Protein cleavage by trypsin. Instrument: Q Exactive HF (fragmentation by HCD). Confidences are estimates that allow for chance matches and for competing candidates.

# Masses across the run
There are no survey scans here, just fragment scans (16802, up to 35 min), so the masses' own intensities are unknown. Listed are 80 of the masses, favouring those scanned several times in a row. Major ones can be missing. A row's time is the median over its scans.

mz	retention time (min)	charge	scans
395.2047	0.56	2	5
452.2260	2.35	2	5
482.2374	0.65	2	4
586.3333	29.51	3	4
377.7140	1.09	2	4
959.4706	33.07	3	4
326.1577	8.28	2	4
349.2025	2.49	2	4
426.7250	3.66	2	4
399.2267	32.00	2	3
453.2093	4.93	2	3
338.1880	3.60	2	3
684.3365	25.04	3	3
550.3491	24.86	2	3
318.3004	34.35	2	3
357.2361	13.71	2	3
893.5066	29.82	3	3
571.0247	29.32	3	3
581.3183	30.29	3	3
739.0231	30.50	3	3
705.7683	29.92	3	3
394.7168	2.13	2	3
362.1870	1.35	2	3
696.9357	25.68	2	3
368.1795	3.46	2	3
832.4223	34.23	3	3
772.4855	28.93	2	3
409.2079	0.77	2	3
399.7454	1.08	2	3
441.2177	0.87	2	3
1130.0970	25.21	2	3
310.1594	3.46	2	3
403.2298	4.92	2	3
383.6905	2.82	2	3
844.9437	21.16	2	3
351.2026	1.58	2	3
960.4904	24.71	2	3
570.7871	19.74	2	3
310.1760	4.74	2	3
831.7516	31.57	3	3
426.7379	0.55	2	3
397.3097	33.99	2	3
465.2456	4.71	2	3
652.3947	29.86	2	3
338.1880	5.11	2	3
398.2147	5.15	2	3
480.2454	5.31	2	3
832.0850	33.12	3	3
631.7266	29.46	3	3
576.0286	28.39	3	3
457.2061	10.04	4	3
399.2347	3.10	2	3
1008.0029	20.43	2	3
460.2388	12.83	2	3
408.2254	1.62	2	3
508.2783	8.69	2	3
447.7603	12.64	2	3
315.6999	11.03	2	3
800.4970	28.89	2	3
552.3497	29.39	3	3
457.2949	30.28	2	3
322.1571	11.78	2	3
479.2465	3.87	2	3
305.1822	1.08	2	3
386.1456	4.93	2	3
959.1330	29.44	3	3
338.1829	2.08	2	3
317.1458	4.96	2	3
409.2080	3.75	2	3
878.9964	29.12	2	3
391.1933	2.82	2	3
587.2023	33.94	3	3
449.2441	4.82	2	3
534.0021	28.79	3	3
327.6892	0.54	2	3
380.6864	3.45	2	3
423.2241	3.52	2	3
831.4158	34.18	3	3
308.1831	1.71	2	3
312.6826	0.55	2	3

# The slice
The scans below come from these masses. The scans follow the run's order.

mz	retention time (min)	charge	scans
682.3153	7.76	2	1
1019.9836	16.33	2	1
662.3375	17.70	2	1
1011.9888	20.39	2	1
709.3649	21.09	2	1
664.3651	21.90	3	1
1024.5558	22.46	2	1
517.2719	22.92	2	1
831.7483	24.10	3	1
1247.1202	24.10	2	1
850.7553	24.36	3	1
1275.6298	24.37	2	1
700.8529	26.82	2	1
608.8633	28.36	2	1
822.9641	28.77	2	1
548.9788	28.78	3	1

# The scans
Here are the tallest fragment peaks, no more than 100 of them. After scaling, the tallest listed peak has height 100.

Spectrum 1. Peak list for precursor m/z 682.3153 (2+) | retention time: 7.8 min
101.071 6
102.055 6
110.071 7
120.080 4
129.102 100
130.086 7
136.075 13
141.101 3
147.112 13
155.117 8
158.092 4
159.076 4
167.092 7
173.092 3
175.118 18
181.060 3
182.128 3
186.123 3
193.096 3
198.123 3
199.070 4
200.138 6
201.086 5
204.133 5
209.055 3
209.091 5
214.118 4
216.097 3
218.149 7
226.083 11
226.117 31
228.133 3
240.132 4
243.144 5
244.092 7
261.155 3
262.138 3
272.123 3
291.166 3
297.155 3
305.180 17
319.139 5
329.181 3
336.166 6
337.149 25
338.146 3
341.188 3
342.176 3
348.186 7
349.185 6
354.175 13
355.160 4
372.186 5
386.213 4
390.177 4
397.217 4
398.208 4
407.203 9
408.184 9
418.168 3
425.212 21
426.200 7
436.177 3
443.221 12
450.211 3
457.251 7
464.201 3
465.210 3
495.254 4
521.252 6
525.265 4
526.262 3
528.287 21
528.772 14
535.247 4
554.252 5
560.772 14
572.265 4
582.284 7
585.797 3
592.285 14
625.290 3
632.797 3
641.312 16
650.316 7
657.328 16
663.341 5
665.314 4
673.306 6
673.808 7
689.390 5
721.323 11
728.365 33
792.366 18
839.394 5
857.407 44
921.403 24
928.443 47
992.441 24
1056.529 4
Matches: {"IEEAEREAEC[Carbamidomethyl]K": "likely, 80%"}
Labelled peaks: 102.06 is imm(E); 129.10 is y1-H2O; 130.09 is y1-NH3; 147.11 is y1; 354.18 is b3-H2O; 372.19 is b3; 418.17 is y3-H2O; 425.21 is b4-H2O; 443.22 is b4; 554.25 is b5-H2O; 572.27 is b5; 673.31 is precursor-H2O^2; 673.81 is precursor-NH3^2; 728.37 is b6; 792.37 is y6; 839.39 is b7-H2O; 857.41 is b7; 921.40 is y7; 928.44 is b8; 992.44 is y8

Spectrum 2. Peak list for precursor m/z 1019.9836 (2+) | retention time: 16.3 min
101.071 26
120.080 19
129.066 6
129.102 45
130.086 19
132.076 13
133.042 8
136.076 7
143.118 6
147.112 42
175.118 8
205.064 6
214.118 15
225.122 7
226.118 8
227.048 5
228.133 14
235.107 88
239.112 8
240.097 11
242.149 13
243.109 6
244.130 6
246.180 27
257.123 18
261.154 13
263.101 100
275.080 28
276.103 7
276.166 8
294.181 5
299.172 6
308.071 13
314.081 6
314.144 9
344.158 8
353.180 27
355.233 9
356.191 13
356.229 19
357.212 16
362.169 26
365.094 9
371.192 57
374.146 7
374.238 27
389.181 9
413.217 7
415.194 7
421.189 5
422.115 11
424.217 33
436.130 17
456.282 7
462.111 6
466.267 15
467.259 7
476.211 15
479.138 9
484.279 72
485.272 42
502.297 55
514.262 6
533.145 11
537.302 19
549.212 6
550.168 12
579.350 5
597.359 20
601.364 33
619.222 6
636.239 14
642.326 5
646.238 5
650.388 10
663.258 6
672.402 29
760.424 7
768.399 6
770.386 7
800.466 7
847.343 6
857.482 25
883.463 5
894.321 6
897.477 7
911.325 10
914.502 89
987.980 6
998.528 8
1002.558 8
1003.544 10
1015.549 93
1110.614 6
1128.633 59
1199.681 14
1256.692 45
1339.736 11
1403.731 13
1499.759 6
Matches: {"DFVNC[Carbamidomethyl]M[Oxidation]GALTGGQAVQQVK": "near certain, 99%"}
Labelled peaks: 101.07 is imm(Q); 120.08 is imm(F); 129.07 is int(GA); 129.10 is y1-H2O; 130.09 is y1-NH3; 133.04 is imm(C(cam)); 147.11 is y1; 205.06 is int(M[Oxidation]G); 214.12 is int(VN); 228.13 is int(VQ); 235.11 is a2; 242.15 is int(GAL); 243.11 is int(GGQ); 246.18 is y2; 257.12 is int(QQ); 263.10 is b2; 275.08 is int(NC[Carbamidomethyl]); 299.17 is int(QAV); 308.07 is int(C[Carbamidomethyl]M[Oxidation]); 314.14 is int(GGQA); 344.16 is b3-H2O; 356.19 is int(VQQ); 356.23 is y3-H2O; 357.21 is y3-NH3; 362.17 is b3; 365.09 is int(C[Carbamidomethyl]M[Oxidation]G); 374.15 is int(VNC[Carbamidomethyl]); 374.24 is y3; 389.18 is int(M[Oxidation]GAL); 422.12 is int(NC[Carbamidomethyl]M[Oxidation]); 436.13 is int(C[Carbamidomethyl]M[Oxidation]GA); 476.21 is b4; 479.14 is int(NC[Carbamidomethyl]M[Oxidation]G); 485.27 is y4-NH3; 502.30 is y4; 601.36 is y5; 636.24 is b5; 672.40 is y6; 800.47 is y7; 847.34 is b8-CH4SO; 857.48 is y8; 897.48 is y9-NH3; 914.50 is y9; 987.98 is precursor-CH4SO^2; 998.53 is y10-NH3; 1015.55 is y10; 1110.61 is y11-H2O; 1128.63 is y11; 1256.69 is y13; 1339.74 is y14-CH4SO; 1403.73 is y14; 1499.76 is y15-CH4SO

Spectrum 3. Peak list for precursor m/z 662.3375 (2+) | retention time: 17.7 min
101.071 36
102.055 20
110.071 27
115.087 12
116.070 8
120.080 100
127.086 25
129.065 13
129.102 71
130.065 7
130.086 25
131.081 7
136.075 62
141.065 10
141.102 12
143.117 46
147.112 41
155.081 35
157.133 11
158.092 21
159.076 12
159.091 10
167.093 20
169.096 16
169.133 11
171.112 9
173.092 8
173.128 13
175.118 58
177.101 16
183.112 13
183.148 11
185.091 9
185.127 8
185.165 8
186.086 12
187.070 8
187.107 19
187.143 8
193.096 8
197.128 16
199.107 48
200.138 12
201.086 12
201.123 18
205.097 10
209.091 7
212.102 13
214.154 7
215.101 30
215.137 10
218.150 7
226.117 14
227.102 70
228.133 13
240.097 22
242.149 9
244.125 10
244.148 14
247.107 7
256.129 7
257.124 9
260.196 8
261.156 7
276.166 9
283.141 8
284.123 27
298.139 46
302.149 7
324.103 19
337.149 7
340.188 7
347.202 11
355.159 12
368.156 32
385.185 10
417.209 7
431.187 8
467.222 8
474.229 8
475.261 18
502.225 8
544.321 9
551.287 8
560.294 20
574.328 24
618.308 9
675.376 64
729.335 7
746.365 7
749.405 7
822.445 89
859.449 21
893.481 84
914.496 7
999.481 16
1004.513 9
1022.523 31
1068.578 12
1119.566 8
Matches: {"FGPEAFTVQATR": "near certain, 99%"}
Labelled peaks: 101.07 is imm(Q); 102.06 is imm(E); 120.08 is imm(F); 158.09 is y1-NH3; 175.12 is y1; 177.10 is a2; 205.10 is b2; 276.17 is y2; 284.12 is int(GPE); 298.14 is int(PEA); 302.15 is b3; 347.20 is y3; 355.16 is int(GPEA); 431.19 is b4; 474.23 is a5; 475.26 is y4; 502.23 is b5; 551.29 is y10-H2O^2; 560.29 is y10^2; 574.33 is y5; 675.38 is y6; 822.45 is y7; 893.48 is y8; 1004.51 is y9-H2O; 1022.52 is y9; 1119.57 is y10

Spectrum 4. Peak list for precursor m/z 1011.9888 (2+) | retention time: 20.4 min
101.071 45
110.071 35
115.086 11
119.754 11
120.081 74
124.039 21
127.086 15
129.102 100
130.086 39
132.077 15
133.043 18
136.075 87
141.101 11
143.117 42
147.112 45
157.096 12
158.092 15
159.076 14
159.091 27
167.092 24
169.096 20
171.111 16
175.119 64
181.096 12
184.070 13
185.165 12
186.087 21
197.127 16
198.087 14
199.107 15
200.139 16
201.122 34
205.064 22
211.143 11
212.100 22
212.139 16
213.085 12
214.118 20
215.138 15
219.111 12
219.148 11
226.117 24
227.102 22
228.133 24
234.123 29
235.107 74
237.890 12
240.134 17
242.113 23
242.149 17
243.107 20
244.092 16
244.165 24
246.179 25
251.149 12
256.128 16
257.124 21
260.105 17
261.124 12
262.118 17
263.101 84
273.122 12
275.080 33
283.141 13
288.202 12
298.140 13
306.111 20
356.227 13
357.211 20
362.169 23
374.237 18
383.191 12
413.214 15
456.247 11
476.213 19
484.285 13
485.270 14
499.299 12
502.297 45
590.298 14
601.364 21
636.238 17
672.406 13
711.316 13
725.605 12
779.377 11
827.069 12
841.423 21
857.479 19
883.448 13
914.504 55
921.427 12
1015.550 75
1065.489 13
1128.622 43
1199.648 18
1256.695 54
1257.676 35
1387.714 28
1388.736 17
Compared with scan 2, the neutral mass is about 15.99 Da lighter. Shared peaks include that scan's y4, y5, y6, y8, y9, y10, y11 and y13. Shifted by that mass: scan 2's y14 to 1387.71.
Matches: {"DFVNC[Carbamidomethyl]MGALTGGQAVQQVK": "near certain, 99%"}
Labelled peaks: 101.07 is imm(Q); 120.08 is imm(F); 129.10 is y1-H2O; 130.09 is y1-NH3; 133.04 is imm(C(cam)); 147.11 is y1; 235.11 is a2; 242.15 is int(GAL); 243.11 is int(GGQ); 246.18 is y2; 257.12 is int(GQA); 260.11 is int(MGA); 263.10 is b2; 356.23 is y3-H2O; 357.21 is y3-NH3; 362.17 is b3; 374.24 is y3; 476.21 is b4; 484.29 is y4-H2O; 485.27 is y4-NH3; 502.30 is y4; 601.36 is y5; 636.24 is b5; 672.41 is y6; 857.48 is y8; 914.50 is y9; 1015.55 is y10; 1128.62 is y11; 1199.65 is y12; 1256.70 is y13; 1387.71 is y14

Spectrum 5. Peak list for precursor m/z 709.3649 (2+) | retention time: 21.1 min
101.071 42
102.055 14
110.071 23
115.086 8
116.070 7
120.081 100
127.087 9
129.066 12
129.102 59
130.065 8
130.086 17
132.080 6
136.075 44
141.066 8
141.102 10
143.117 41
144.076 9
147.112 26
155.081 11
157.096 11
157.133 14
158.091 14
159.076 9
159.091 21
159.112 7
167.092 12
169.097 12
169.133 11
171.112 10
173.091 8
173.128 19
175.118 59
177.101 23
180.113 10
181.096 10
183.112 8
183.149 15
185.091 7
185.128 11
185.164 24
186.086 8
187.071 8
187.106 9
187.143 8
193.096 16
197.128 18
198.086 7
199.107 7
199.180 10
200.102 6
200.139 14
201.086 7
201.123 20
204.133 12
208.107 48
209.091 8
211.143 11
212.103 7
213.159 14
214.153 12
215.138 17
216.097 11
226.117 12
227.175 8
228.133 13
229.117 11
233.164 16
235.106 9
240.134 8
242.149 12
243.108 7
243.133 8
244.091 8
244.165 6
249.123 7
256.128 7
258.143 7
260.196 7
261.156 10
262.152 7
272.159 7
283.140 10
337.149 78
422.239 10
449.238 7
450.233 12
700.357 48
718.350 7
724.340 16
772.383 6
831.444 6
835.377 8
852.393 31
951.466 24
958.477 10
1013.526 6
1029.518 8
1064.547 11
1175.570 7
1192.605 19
Matches: {"QPQLVQSWFER": "near certain, 99%"}
Labelled peaks: 101.07 is a1; 102.06 is imm(E); 120.08 is imm(F); 158.09 is y1-NH3; 159.09 is imm(W); 175.12 is y1; 208.11 is b2-H2O; 209.09 is b2-NH3; 226.12 is b2; 337.15 is b3-NH3; 450.23 is b4-NH3; 700.36 is precursor-H2O^2; 724.34 is y5; 835.38 is y6-NH3; 852.39 is y6; 951.47 is y7; 1064.55 is y8; 1175.57 is y9-NH3; 1192.61 is y9

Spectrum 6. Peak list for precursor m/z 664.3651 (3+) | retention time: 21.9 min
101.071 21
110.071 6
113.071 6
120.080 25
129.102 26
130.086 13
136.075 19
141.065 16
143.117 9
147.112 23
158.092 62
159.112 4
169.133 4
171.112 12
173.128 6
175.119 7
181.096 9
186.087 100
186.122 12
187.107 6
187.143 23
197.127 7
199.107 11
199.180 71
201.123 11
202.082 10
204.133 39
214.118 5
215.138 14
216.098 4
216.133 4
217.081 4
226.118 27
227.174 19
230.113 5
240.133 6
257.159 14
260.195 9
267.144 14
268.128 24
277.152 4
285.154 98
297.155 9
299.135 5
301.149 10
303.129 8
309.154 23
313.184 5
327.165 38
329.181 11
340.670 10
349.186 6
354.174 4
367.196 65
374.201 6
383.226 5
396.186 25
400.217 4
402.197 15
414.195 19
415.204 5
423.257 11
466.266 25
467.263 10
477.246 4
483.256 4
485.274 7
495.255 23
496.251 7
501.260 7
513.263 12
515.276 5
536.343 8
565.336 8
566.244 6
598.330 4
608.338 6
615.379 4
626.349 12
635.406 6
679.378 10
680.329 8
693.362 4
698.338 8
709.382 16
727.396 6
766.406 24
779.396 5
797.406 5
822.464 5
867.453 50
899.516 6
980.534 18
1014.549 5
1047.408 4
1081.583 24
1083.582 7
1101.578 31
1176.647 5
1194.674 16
Matches: {"NAVPTQSVLTITSNVVYGK": "near certain, 99%"}
Labelled peaks: 101.07 is imm(Q); 129.10 is y1-H2O; 130.09 is y1-NH3; 136.08 is imm(Y); 143.12 is int(AV-CO); 147.11 is y1; 158.09 is a2; 169.13 is int(VP-CO); 171.11 is int(AV); 181.10 is int(PT-H2O); 186.09 is b2; 186.12 is y2-H2O; 187.11 is y2-NH3; 187.14 is int(LT-CO); 197.13 is int(VP); 199.11 is int(PT); 202.08 is int(SN); 204.13 is y2; 214.12 is int(NV); 215.14 is int(LT); 216.10 is int(QS); 230.11 is int(TQ); 257.16 is a3; 267.14 is b3-H2O; 268.13 is b3-NH3; 285.15 is b3; 301.15 is int(SNV); 303.13 is int(TSN); 309.15 is int(PTQ-H2O); 313.18 is int(NVV); 327.17 is int(PTQ); 349.19 is y3-H2O; 367.20 is y3; 400.22 is int(SNVV); 402.20 is int(TSNV); 414.20 is int(PTQS); 466.27 is y4; 483.26 is b5; 513.26 is int(PTQSV); 565.34 is y5; 626.35 is y18^3; 679.38 is y6; 680.33 is b7-H2O; 698.34 is b7; 766.41 is y7; 779.40 is b8-H2O; 797.41 is b8; 867.45 is y8; 980.53 is y9; 1081.58 is y10; 1176.65 is y11-H2O; 1194.67 is y11
Likely also present: LLSDTYVLYLK (2+), giving 227.17 is b2; 260.20 is y2; 423.26 is y3; 536.34 is y4; 635.41 is y5; 899.52 is y7; 1014.55 is y8; 1101.58 is y9

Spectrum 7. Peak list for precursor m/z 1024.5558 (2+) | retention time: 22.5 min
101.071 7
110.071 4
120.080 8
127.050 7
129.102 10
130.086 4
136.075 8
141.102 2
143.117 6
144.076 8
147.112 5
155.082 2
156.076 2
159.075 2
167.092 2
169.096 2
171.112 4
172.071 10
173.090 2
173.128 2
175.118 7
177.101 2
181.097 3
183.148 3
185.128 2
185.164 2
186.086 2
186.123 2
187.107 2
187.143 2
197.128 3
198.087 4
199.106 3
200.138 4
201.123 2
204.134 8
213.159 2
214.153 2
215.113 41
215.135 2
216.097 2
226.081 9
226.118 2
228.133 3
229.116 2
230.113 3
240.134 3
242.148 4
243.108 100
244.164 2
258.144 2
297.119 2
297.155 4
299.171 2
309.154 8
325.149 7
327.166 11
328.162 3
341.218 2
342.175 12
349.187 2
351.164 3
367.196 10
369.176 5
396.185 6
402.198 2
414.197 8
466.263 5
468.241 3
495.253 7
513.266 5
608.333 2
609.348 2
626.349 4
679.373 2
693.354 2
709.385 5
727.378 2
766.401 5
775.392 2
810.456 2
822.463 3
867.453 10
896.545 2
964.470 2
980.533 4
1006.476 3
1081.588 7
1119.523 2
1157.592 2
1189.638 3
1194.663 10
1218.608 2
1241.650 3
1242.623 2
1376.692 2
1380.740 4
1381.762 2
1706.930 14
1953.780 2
Compared with scan 6, the neutral mass is about 57.02 Da heavier. Recurring here: scan 6's y3, y4, y6, y7, y8, y9, y10 and y11. Moved by the same mass: that scan's b2 to 243.11, b3 to 342.18.
Matches: {"[Carbamidomethyl]-NAVPTQSVLTITSNVVYGK": "very likely, 90%"}
Labelled peaks: 101.07 is imm(Q); 129.10 is y1-H2O; 130.09 is y1-NH3; 136.08 is imm(Y); 143.12 is int(AV-CO); 144.08 is a1; 147.11 is y1; 171.11 is int(AV); 172.07 is b1; 181.10 is int(PT-H2O); 185.16 is int(VL-CO); 186.12 is y2-H2O; 187.11 is y2-NH3; 197.13 is int(VP); 198.09 is int(QS-H2O); 199.11 is int(PT); 204.13 is y2; 213.16 is int(VL); 215.11 is a2; 216.10 is int(QS); 226.08 is b2-NH3; 230.11 is int(TQ); 243.11 is b2; 309.15 is int(PTQ-H2O); 325.15 is b3-NH3; 327.17 is int(PTQ); 342.18 is b3; 349.19 is y3-H2O; 367.20 is y3; 402.20 is int(TSNV); 414.20 is int(PTQS); 466.26 is y4; 513.27 is int(PTQSV); 626.35 is int(PTQSVL); 679.37 is y6; 766.40 is y7; 867.45 is y8; 980.53 is y9; 1081.59 is y10; 1194.66 is y11; 1706.93 is y16

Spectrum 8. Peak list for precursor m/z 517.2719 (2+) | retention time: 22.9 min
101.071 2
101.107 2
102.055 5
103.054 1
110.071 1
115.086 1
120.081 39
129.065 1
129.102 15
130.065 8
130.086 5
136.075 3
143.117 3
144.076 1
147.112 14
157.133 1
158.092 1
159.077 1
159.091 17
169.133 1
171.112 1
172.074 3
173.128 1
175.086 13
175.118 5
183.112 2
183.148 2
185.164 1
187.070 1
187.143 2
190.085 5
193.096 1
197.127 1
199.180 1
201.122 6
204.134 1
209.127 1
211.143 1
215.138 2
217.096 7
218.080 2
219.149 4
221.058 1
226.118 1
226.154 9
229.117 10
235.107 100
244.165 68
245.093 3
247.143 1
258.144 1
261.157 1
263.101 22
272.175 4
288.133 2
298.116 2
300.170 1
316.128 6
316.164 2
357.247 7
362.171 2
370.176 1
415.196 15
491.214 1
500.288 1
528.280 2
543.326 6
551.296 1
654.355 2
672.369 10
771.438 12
Matches: {"DFVEWLPK": "near certain, 99%"}
Labelled peaks: 101.11 is imm(K); 102.06 is imm(E); 120.08 is imm(F); 129.10 is y1-H2O; 130.09 is y1-NH3; 147.11 is y1; 159.09 is imm(W); 183.15 is int(LP-CO); 201.12 is int(VE-CO); 211.14 is int(LP); 219.15 is int(FV-CO); 226.15 is y2-H2O; 229.12 is int(VE); 235.11 is a2; 244.17 is y2; 245.09 is b2-H2O; 247.14 is int(FV); 263.10 is b2; 272.18 is int(WL-CO); 288.13 is int(EW-CO); 298.12 is int(EW-H2O); 300.17 is int(WL); 316.13 is int(EW); 357.25 is y3; 362.17 is b3; 415.20 is int(VEW); 491.21 is b4; 528.28 is int(VEWL); 543.33 is y4; 654.36 is y5-H2O; 672.37 is y5; 771.44 is y6

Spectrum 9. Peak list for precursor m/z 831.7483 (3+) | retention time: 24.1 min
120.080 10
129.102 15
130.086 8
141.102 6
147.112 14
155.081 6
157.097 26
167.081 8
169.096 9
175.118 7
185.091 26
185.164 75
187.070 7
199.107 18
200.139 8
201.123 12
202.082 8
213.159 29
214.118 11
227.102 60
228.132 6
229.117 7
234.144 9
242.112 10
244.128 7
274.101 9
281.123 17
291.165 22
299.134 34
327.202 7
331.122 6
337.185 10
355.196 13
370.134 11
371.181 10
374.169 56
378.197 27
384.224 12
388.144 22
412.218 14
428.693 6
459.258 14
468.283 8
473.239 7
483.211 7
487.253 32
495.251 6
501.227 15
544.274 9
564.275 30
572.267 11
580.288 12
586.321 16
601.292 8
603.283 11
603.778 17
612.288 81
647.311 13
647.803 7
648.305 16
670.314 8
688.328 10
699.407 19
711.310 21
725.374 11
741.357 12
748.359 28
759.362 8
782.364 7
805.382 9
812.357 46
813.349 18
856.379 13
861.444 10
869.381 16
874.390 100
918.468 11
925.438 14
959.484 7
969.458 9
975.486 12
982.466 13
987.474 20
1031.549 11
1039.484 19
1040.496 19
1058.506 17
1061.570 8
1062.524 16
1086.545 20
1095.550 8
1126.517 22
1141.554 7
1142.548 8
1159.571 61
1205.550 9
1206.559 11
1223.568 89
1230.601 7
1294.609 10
Matches: {"VLPEFLGGSADLAPSNLTM[Oxidation]WSGSK": "near certain, 99%"}
Labelled peaks: 120.08 is imm(F); 129.10 is y1-H2O; 130.09 is y1-NH3; 147.11 is y1; 185.16 is a2; 202.08 is int(GGS); 213.16 is b2; 228.13 is int(LGG); 234.14 is y2; 274.10 is int(SAD); 281.12 is int(PSN-H2O); 291.17 is y3; 299.13 is int(PSN); 331.12 is int(GSAD); 374.17 is int(PEF); 378.20 is y4; 412.22 is int(PSNL); 487.25 is int(LPEF); 544.27 is int(PEFLG); 564.28 is y5; 580.29 is y11-CH4SO^2; 586.32 is b5; 601.29 is int(PEFLGG); 603.28 is y11-H2O^2; 603.78 is y11-NH3^2; 612.29 is y11^2; 647.31 is y6-CH4SO; 647.80 is y12^2; 699.41 is b6; 711.31 is y6; 748.36 is y7-CH4SO; 812.36 is y7; 861.44 is y8-CH4SO; 925.44 is y8; 975.49 is y9-CH4SO; 1039.48 is y9; 1040.50 is y9 isotope; 1062.52 is y10-CH4SO; 1086.55 is b11; 1126.52 is y10; 1159.57 is y11-CH4SO; 1205.55 is y11-H2O; 1206.56 is y11-H2O isotope; 1223.57 is y11; 1230.60 is y12-CH4SO; 1294.61 is y12

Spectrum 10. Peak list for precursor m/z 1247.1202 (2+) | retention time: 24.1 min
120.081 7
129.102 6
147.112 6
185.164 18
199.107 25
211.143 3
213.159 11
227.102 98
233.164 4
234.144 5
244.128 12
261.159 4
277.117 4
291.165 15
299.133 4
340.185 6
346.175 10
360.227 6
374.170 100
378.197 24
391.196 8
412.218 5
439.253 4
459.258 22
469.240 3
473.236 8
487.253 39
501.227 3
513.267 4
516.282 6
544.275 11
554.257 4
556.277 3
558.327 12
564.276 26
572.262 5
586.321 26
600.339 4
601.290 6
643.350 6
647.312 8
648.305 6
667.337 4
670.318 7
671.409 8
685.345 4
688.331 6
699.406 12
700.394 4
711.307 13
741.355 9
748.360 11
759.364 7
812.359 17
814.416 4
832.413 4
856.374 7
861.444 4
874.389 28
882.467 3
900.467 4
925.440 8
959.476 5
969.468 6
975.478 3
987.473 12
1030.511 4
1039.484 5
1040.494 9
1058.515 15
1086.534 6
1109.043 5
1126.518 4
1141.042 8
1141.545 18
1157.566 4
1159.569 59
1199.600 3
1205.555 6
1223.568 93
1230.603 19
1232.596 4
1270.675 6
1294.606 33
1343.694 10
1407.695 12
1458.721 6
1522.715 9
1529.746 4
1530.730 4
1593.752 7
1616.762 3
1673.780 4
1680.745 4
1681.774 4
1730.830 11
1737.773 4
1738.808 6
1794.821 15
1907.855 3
Same neutral mass as scan 9, in a different charge state and at about the same time. Shared peaks include scan 9's y5, y6, y7, y8, y9, y10, y11 and y12.
Matches: {"VLPEFLGGSADLAPSNLTM[Oxidation]WSGSK": "near certain, 99%"}
Labelled peaks: 120.08 is imm(F); 129.10 is y1-H2O; 147.11 is y1; 185.16 is a2; 213.16 is b2; 234.14 is y2; 291.17 is y3; 299.13 is int(PSN); 340.19 is int(LPE); 374.17 is int(PEF); 378.20 is y4; 412.22 is int(PSNL); 439.25 is b4; 487.25 is int(LPEF); 513.27 is int(PSNLT); 544.28 is int(PEFLG); 558.33 is a5; 564.28 is y5; 586.32 is b5; 647.31 is y6-CH4SO; 671.41 is a6; 699.41 is b6; 711.31 is y6; 748.36 is y7-CH4SO; 812.36 is y7; 861.44 is y8-CH4SO; 882.47 is b9-H2O; 925.44 is y8; 1039.48 is y9; 1086.53 is b11; 1109.04 is y22-CH4SO^2; 1126.52 is y10; 1141.04 is y22^2; 1141.55 is y22^2 isotope; 1159.57 is y11-CH4SO; 1205.56 is y11-H2O; 1223.57 is y11; 1230.60 is y12-CH4SO; 1270.68 is b13; 1294.61 is y12; 1343.69 is y13-CH4SO; 1407.70 is y13; 1458.72 is y14-CH4SO; 1522.72 is y14; 1529.75 is y15-CH4SO; 1593.75 is y15; 1730.83 is y18-CH4SO; 1794.82 is y18

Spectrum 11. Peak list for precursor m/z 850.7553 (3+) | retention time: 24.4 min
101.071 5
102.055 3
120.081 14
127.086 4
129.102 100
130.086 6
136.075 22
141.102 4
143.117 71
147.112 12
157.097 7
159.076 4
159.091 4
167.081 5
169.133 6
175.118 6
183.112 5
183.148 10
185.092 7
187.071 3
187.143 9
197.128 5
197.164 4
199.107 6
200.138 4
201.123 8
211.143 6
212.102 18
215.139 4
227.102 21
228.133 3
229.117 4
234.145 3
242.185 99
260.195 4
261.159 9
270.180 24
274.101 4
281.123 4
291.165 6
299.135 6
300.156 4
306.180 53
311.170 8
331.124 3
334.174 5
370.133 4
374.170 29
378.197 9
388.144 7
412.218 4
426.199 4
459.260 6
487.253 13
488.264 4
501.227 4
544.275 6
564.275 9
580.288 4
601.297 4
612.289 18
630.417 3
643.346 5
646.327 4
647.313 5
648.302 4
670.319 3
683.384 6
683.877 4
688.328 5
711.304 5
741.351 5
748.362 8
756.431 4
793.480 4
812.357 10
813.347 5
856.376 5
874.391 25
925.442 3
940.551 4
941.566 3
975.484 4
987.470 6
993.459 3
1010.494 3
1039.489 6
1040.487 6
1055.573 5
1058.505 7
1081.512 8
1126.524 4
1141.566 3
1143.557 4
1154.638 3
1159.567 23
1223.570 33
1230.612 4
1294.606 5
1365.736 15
Against scan 10, this peptide measures about 57.02 Da heavier. Recurring here: scan 10's y5, y6, y7, y8, y9, y10, y11 and y12. Shifted by that mass: that scan's b2 to 270.18, b5 to 643.35, b6 to 756.43, b11 to 1143.56.
Matches: {"[Carbamidomethyl]-VLPEFLGGSADLAPSNLTM[Oxidation]WSGSK": "very likely, 90%"}
Labelled peaks: 102.06 is imm(E); 120.08 is imm(F); 129.10 is a1; 130.09 is y1-NH3; 147.11 is y1; 157.10 is b1; 159.09 is imm(W); 228.13 is int(LGG); 234.15 is y2; 242.19 is a2; 270.18 is b2; 274.10 is int(SAD); 281.12 is int(PSN-H2O); 291.17 is y3; 299.14 is int(PSN); 300.16 is int(ADL); 331.12 is int(GSAD); 374.17 is int(PEF); 378.20 is y4; 412.22 is int(PSNL); 487.25 is int(LPEF); 544.28 is int(PEFLG); 564.28 is y5; 580.29 is y11-CH4SO^2; 601.30 is int(PEFLGG); 612.29 is y11^2; 643.35 is b5; 647.31 is y6-CH4SO; 711.30 is y6; 748.36 is y7-CH4SO; 756.43 is b6; 812.36 is y7; 925.44 is y8; 975.48 is y9-CH4SO; 1039.49 is y9; 1040.49 is y9 isotope; 1126.52 is y10; 1143.56 is b11; 1159.57 is y11-CH4SO; 1223.57 is y11; 1230.61 is y12-CH4SO; 1294.61 is y12

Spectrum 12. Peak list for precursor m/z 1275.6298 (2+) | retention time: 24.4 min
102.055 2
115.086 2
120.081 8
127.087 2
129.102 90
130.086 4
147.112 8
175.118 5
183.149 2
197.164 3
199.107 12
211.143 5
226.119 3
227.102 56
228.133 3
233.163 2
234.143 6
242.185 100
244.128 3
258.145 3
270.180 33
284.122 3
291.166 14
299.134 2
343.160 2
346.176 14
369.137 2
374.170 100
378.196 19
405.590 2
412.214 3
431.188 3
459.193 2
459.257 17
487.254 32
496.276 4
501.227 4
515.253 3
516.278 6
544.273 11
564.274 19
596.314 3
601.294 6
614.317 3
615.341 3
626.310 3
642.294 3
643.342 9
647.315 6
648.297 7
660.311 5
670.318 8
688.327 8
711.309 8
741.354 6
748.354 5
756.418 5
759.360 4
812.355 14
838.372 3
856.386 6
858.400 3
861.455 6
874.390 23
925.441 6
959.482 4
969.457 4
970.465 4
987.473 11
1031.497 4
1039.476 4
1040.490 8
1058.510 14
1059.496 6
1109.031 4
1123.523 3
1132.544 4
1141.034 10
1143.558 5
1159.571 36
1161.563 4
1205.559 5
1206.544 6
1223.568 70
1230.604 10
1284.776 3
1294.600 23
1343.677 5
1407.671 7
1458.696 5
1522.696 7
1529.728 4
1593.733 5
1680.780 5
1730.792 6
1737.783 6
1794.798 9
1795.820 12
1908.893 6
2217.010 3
Same neutral mass as scan 11, in a different charge state and at about the same time. Recurring here: that scan's y4, y5, y6, y7, y8, y9, y11 and y12.
Matches: {"[Carbamidomethyl]-VLPEFLGGSADLAPSNLTM[Oxidation]WSGSK": "likely, 65%"}
Labelled peaks: 102.06 is imm(E); 120.08 is imm(F); 129.10 is a1; 130.09 is y1-NH3; 147.11 is y1; 183.15 is int(LP-CO); 199.11 is int(PE-CO); 211.14 is int(LP); 227.10 is int(PE); 228.13 is int(NL); 234.14 is y2; 242.19 is a2; 270.18 is b2; 291.17 is y3; 299.13 is int(PSN); 374.17 is int(PEF); 378.20 is y4; 412.21 is int(PSNL); 487.25 is int(LPEF); 496.28 is b4; 544.27 is int(PEFLG); 564.27 is y5; 601.29 is int(PEFLGG); 643.34 is b5; 647.32 is y6-CH4SO; 711.31 is y6; 748.35 is y7-CH4SO; 756.42 is b6; 812.36 is y7; 925.44 is y8; 1039.48 is y9; 1109.03 is y22-CH4SO^2; 1141.03 is y22^2; 1143.56 is b11; 1159.57 is y11-CH4SO; 1205.56 is y11-H2O; 1206.54 is y11-NH3; 1223.57 is y11; 1230.60 is y12-CH4SO; 1294.60 is y12; 1407.67 is y13; 1522.70 is y14; 1593.73 is y15; 1680.78 is y16; 1737.78 is y17; 1794.80 is y18

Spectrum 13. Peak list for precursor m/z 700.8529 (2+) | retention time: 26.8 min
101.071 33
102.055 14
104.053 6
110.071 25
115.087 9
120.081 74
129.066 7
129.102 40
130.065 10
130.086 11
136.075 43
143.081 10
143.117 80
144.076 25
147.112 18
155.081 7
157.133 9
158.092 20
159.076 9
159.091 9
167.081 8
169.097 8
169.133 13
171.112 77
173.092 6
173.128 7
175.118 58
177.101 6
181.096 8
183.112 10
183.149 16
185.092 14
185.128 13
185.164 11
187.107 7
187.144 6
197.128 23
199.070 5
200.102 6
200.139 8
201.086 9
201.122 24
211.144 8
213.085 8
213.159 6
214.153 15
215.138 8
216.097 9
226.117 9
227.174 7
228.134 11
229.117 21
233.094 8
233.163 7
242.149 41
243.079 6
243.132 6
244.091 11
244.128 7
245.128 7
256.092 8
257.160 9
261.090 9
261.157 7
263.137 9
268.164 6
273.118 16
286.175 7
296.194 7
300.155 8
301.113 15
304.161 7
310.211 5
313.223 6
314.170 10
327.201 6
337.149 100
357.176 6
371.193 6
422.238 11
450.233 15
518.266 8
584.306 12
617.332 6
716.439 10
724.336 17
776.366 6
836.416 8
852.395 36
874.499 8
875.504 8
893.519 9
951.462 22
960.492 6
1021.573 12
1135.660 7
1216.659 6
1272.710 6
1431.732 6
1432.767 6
Against scan 5, this peptide measures about 17.02 Da lighter. The peaks in common include that scan's y1, y5, y6 and y7.
Matches: {"[Gln->pyro-Glu]-QPQLVQSWFER": "very likely, 95%"}
Labelled peaks: 101.07 is imm(Q); 102.06 is imm(E); 120.08 is imm(F); 158.09 is y1-NH3; 159.09 is imm(W); 175.12 is y1; 181.10 is a2; 304.16 is y2; 337.15 is b3; 422.24 is a4; 450.23 is b4; 724.34 is y5; 852.40 is y6; 951.46 is y7

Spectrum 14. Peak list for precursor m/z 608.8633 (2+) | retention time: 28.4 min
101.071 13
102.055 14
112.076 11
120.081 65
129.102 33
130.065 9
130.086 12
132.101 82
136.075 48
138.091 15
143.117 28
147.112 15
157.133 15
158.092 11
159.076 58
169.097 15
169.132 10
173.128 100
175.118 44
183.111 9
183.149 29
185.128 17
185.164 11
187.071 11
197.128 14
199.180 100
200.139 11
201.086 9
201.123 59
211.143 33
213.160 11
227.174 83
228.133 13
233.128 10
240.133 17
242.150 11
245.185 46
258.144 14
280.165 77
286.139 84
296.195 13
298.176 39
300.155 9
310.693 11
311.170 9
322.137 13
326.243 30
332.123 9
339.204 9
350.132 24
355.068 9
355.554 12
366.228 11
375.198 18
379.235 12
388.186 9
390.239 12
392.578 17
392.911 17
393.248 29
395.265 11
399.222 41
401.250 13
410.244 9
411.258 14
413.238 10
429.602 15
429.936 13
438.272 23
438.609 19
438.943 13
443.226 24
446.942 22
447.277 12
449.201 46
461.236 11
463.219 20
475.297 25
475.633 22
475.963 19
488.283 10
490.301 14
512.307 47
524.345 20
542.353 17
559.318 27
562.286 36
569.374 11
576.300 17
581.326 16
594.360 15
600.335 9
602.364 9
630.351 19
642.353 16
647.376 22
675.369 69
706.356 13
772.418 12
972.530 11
Matches: {"LIVE[Carbamidomethyl]YPLSIL": "very likely, 90%"}
Labelled peaks: 132.10 is y1; 136.08 is imm(Y); 199.18 is a2; 227.17 is b2; 245.19 is y2; 280.17 is int(PLS-H2O); 298.18 is int(PLS); 326.24 is b3; 399.22 is int(IVE[Carbamidomethyl]); 411.26 is int(PLSI); 449.20 is int(VE[Carbamidomethyl]Y); 461.24 is int(YPLS); 512.31 is b4; 524.35 is y5-H2O; 542.35 is y5; 562.29 is int(IVE[Carbamidomethyl]Y); 647.38 is a5; 675.37 is b5; 772.42 is b6; 972.53 is b8

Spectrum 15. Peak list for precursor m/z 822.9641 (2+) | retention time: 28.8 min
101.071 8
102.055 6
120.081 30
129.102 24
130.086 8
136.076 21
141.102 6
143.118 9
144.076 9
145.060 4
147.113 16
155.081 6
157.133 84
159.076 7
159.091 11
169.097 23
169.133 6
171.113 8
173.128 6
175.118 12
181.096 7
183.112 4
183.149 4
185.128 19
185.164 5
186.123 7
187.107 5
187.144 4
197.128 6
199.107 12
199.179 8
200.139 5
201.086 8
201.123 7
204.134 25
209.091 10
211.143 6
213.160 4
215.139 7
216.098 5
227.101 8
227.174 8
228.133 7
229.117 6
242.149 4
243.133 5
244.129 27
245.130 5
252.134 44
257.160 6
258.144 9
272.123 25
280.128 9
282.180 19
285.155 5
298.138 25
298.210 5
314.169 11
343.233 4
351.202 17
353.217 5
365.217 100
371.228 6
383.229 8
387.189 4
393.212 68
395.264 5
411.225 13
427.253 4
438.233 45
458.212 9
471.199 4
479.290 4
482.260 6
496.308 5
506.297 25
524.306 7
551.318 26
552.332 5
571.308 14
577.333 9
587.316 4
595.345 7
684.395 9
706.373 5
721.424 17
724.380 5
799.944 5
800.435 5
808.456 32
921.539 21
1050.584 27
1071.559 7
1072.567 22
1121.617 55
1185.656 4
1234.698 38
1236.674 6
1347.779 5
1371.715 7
Matches: {"EPAILAEISGIISFGK": "near certain, 99%"}
Labelled peaks: 102.06 is a1; 120.08 is imm(F); 129.10 is y1-H2O; 130.09 is y1-NH3; 141.10 is int(PA-CO); 143.12 is int(GI-CO); 145.06 is int(SG); 147.11 is y1; 157.13 is int(AI-CO); 169.10 is int(PA); 171.11 is int(GI); 173.13 is int(IS-CO); 183.11 is int(IS-H2O); 185.13 is int(AI); 186.12 is y2-H2O; 187.11 is y2-NH3; 199.11 is a2; 199.18 is int(IL-CO); 201.09 is int(AE); 201.12 is int(IS); 204.13 is y2; 209.09 is b2-H2O; 215.14 is int(EI-CO); 227.10 is b2; 227.17 is int(IL); 243.13 is int(EI); 258.14 is int(ISG); 280.13 is b3-H2O; 282.18 is int(PAI); 298.14 is b3; 298.21 is int(AIL); 314.17 is int(LAE); 351.20 is y3; 371.23 is int(ISGI); 383.23 is a4; 387.19 is int(EISG); 393.21 is b4-H2O; 395.26 is int(PAIL); 411.23 is b4; 427.25 is int(ILAE); 438.23 is y4; 496.31 is a5; 506.30 is b5-H2O; 524.31 is b5; 551.32 is y5; 577.33 is b6-H2O; 595.35 is b6; 706.37 is b7-H2O; 721.42 is y7; 724.38 is b7; 808.46 is y8; 921.54 is y9; 1050.58 is y10; 1121.62 is y11; 1234.70 is y12; 1347.78 is y13

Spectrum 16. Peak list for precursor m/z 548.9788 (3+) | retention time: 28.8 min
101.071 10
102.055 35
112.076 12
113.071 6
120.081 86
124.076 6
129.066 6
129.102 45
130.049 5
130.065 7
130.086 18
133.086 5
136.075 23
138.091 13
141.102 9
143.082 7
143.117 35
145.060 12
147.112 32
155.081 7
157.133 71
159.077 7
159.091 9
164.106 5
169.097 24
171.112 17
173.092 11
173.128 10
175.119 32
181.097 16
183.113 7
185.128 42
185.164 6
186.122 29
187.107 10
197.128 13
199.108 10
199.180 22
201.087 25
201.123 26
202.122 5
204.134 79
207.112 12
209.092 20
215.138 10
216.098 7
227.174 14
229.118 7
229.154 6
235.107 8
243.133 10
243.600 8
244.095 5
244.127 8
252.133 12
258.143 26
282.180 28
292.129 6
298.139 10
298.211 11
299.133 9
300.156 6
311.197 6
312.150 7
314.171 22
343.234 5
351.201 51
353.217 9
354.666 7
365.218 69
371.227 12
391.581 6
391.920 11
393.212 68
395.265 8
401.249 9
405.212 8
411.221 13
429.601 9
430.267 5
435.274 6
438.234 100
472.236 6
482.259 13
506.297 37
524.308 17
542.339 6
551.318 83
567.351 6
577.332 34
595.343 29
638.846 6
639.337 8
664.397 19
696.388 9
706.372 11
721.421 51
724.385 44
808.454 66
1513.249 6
The same neutral mass as scan 15, at another charge and at about the same time. Shared peaks include that scan's b7, y1, y2, y3, y4, y5, y7 and y8.
Matches: {"EPAILAEISGIISFGK": "near certain, 99%"}
Labelled peaks: 102.06 is a1; 120.08 is imm(F); 129.10 is y1-H2O; 130.09 is y1-NH3; 141.10 is int(PA-CO); 143.12 is int(GI-CO); 145.06 is int(SG); 147.11 is y1; 157.13 is int(AI-CO); 169.10 is int(PA); 171.11 is int(GI); 173.09 is int(AE-CO); 173.13 is int(IS-CO); 183.11 is int(IS-H2O); 185.13 is int(AI); 186.12 is y2-H2O; 187.11 is y2-NH3; 199.11 is a2; 199.18 is int(IL-CO); 201.09 is int(AE); 201.12 is int(IS); 204.13 is y2; 207.11 is int(SF-CO); 209.09 is b2-H2O; 215.14 is int(EI-CO); 227.17 is int(IL); 235.11 is int(SF); 243.13 is int(EI); 258.14 is int(ISG); 282.18 is int(PAI); 292.13 is int(SFG); 298.14 is b3; 298.21 is int(AIL); 314.17 is int(LAE); 351.20 is y3; 371.23 is int(ISGI); 393.21 is b4-H2O; 395.27 is int(PAIL); 405.21 is int(ISFG); 411.22 is b4; 438.23 is y4; 506.30 is b5-H2O; 524.31 is b5; 551.32 is y5; 567.35 is a6; 577.33 is b6-H2O; 595.34 is b6; 664.40 is y6; 696.39 is a7; 706.37 is b7-H2O; 721.42 is y7; 724.39 is b7; 808.45 is y8

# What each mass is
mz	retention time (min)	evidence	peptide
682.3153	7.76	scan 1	IEEAEREAEC[Carbamidomethyl]K (uncertain)
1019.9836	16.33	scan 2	DFVNC[Carbamidomethyl]M[Oxidation]GALTGGQAVQQVK
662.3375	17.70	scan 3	FGPEAFTVQATR
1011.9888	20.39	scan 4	DFVNC[Carbamidomethyl]MGALTGGQAVQQVK
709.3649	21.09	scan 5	QPQLVQSWFER
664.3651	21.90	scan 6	NAVPTQSVLTITSNVVYGK
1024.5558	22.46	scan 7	[Carbamidomethyl]-NAVPTQSVLTITSNVVYGK
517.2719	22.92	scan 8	DFVEWLPK
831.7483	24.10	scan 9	VLPEFLGGSADLAPSNLTM[Oxidation]WSGSK
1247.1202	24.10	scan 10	VLPEFLGGSADLAPSNLTM[Oxidation]WSGSK
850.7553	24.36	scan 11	[Carbamidomethyl]-VLPEFLGGSADLAPSNLTM[Oxidation]WSGSK
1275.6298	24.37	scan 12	[Carbamidomethyl]-VLPEFLGGSADLAPSNLTM[Oxidation]WSGSK (uncertain)
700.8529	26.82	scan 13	[Gln->pyro-Glu]-QPQLVQSWFER
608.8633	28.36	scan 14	LIVE[Carbamidomethyl]YPLSIL
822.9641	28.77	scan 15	EPAILAEISGIISFGK
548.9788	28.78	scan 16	EPAILAEISGIISFGK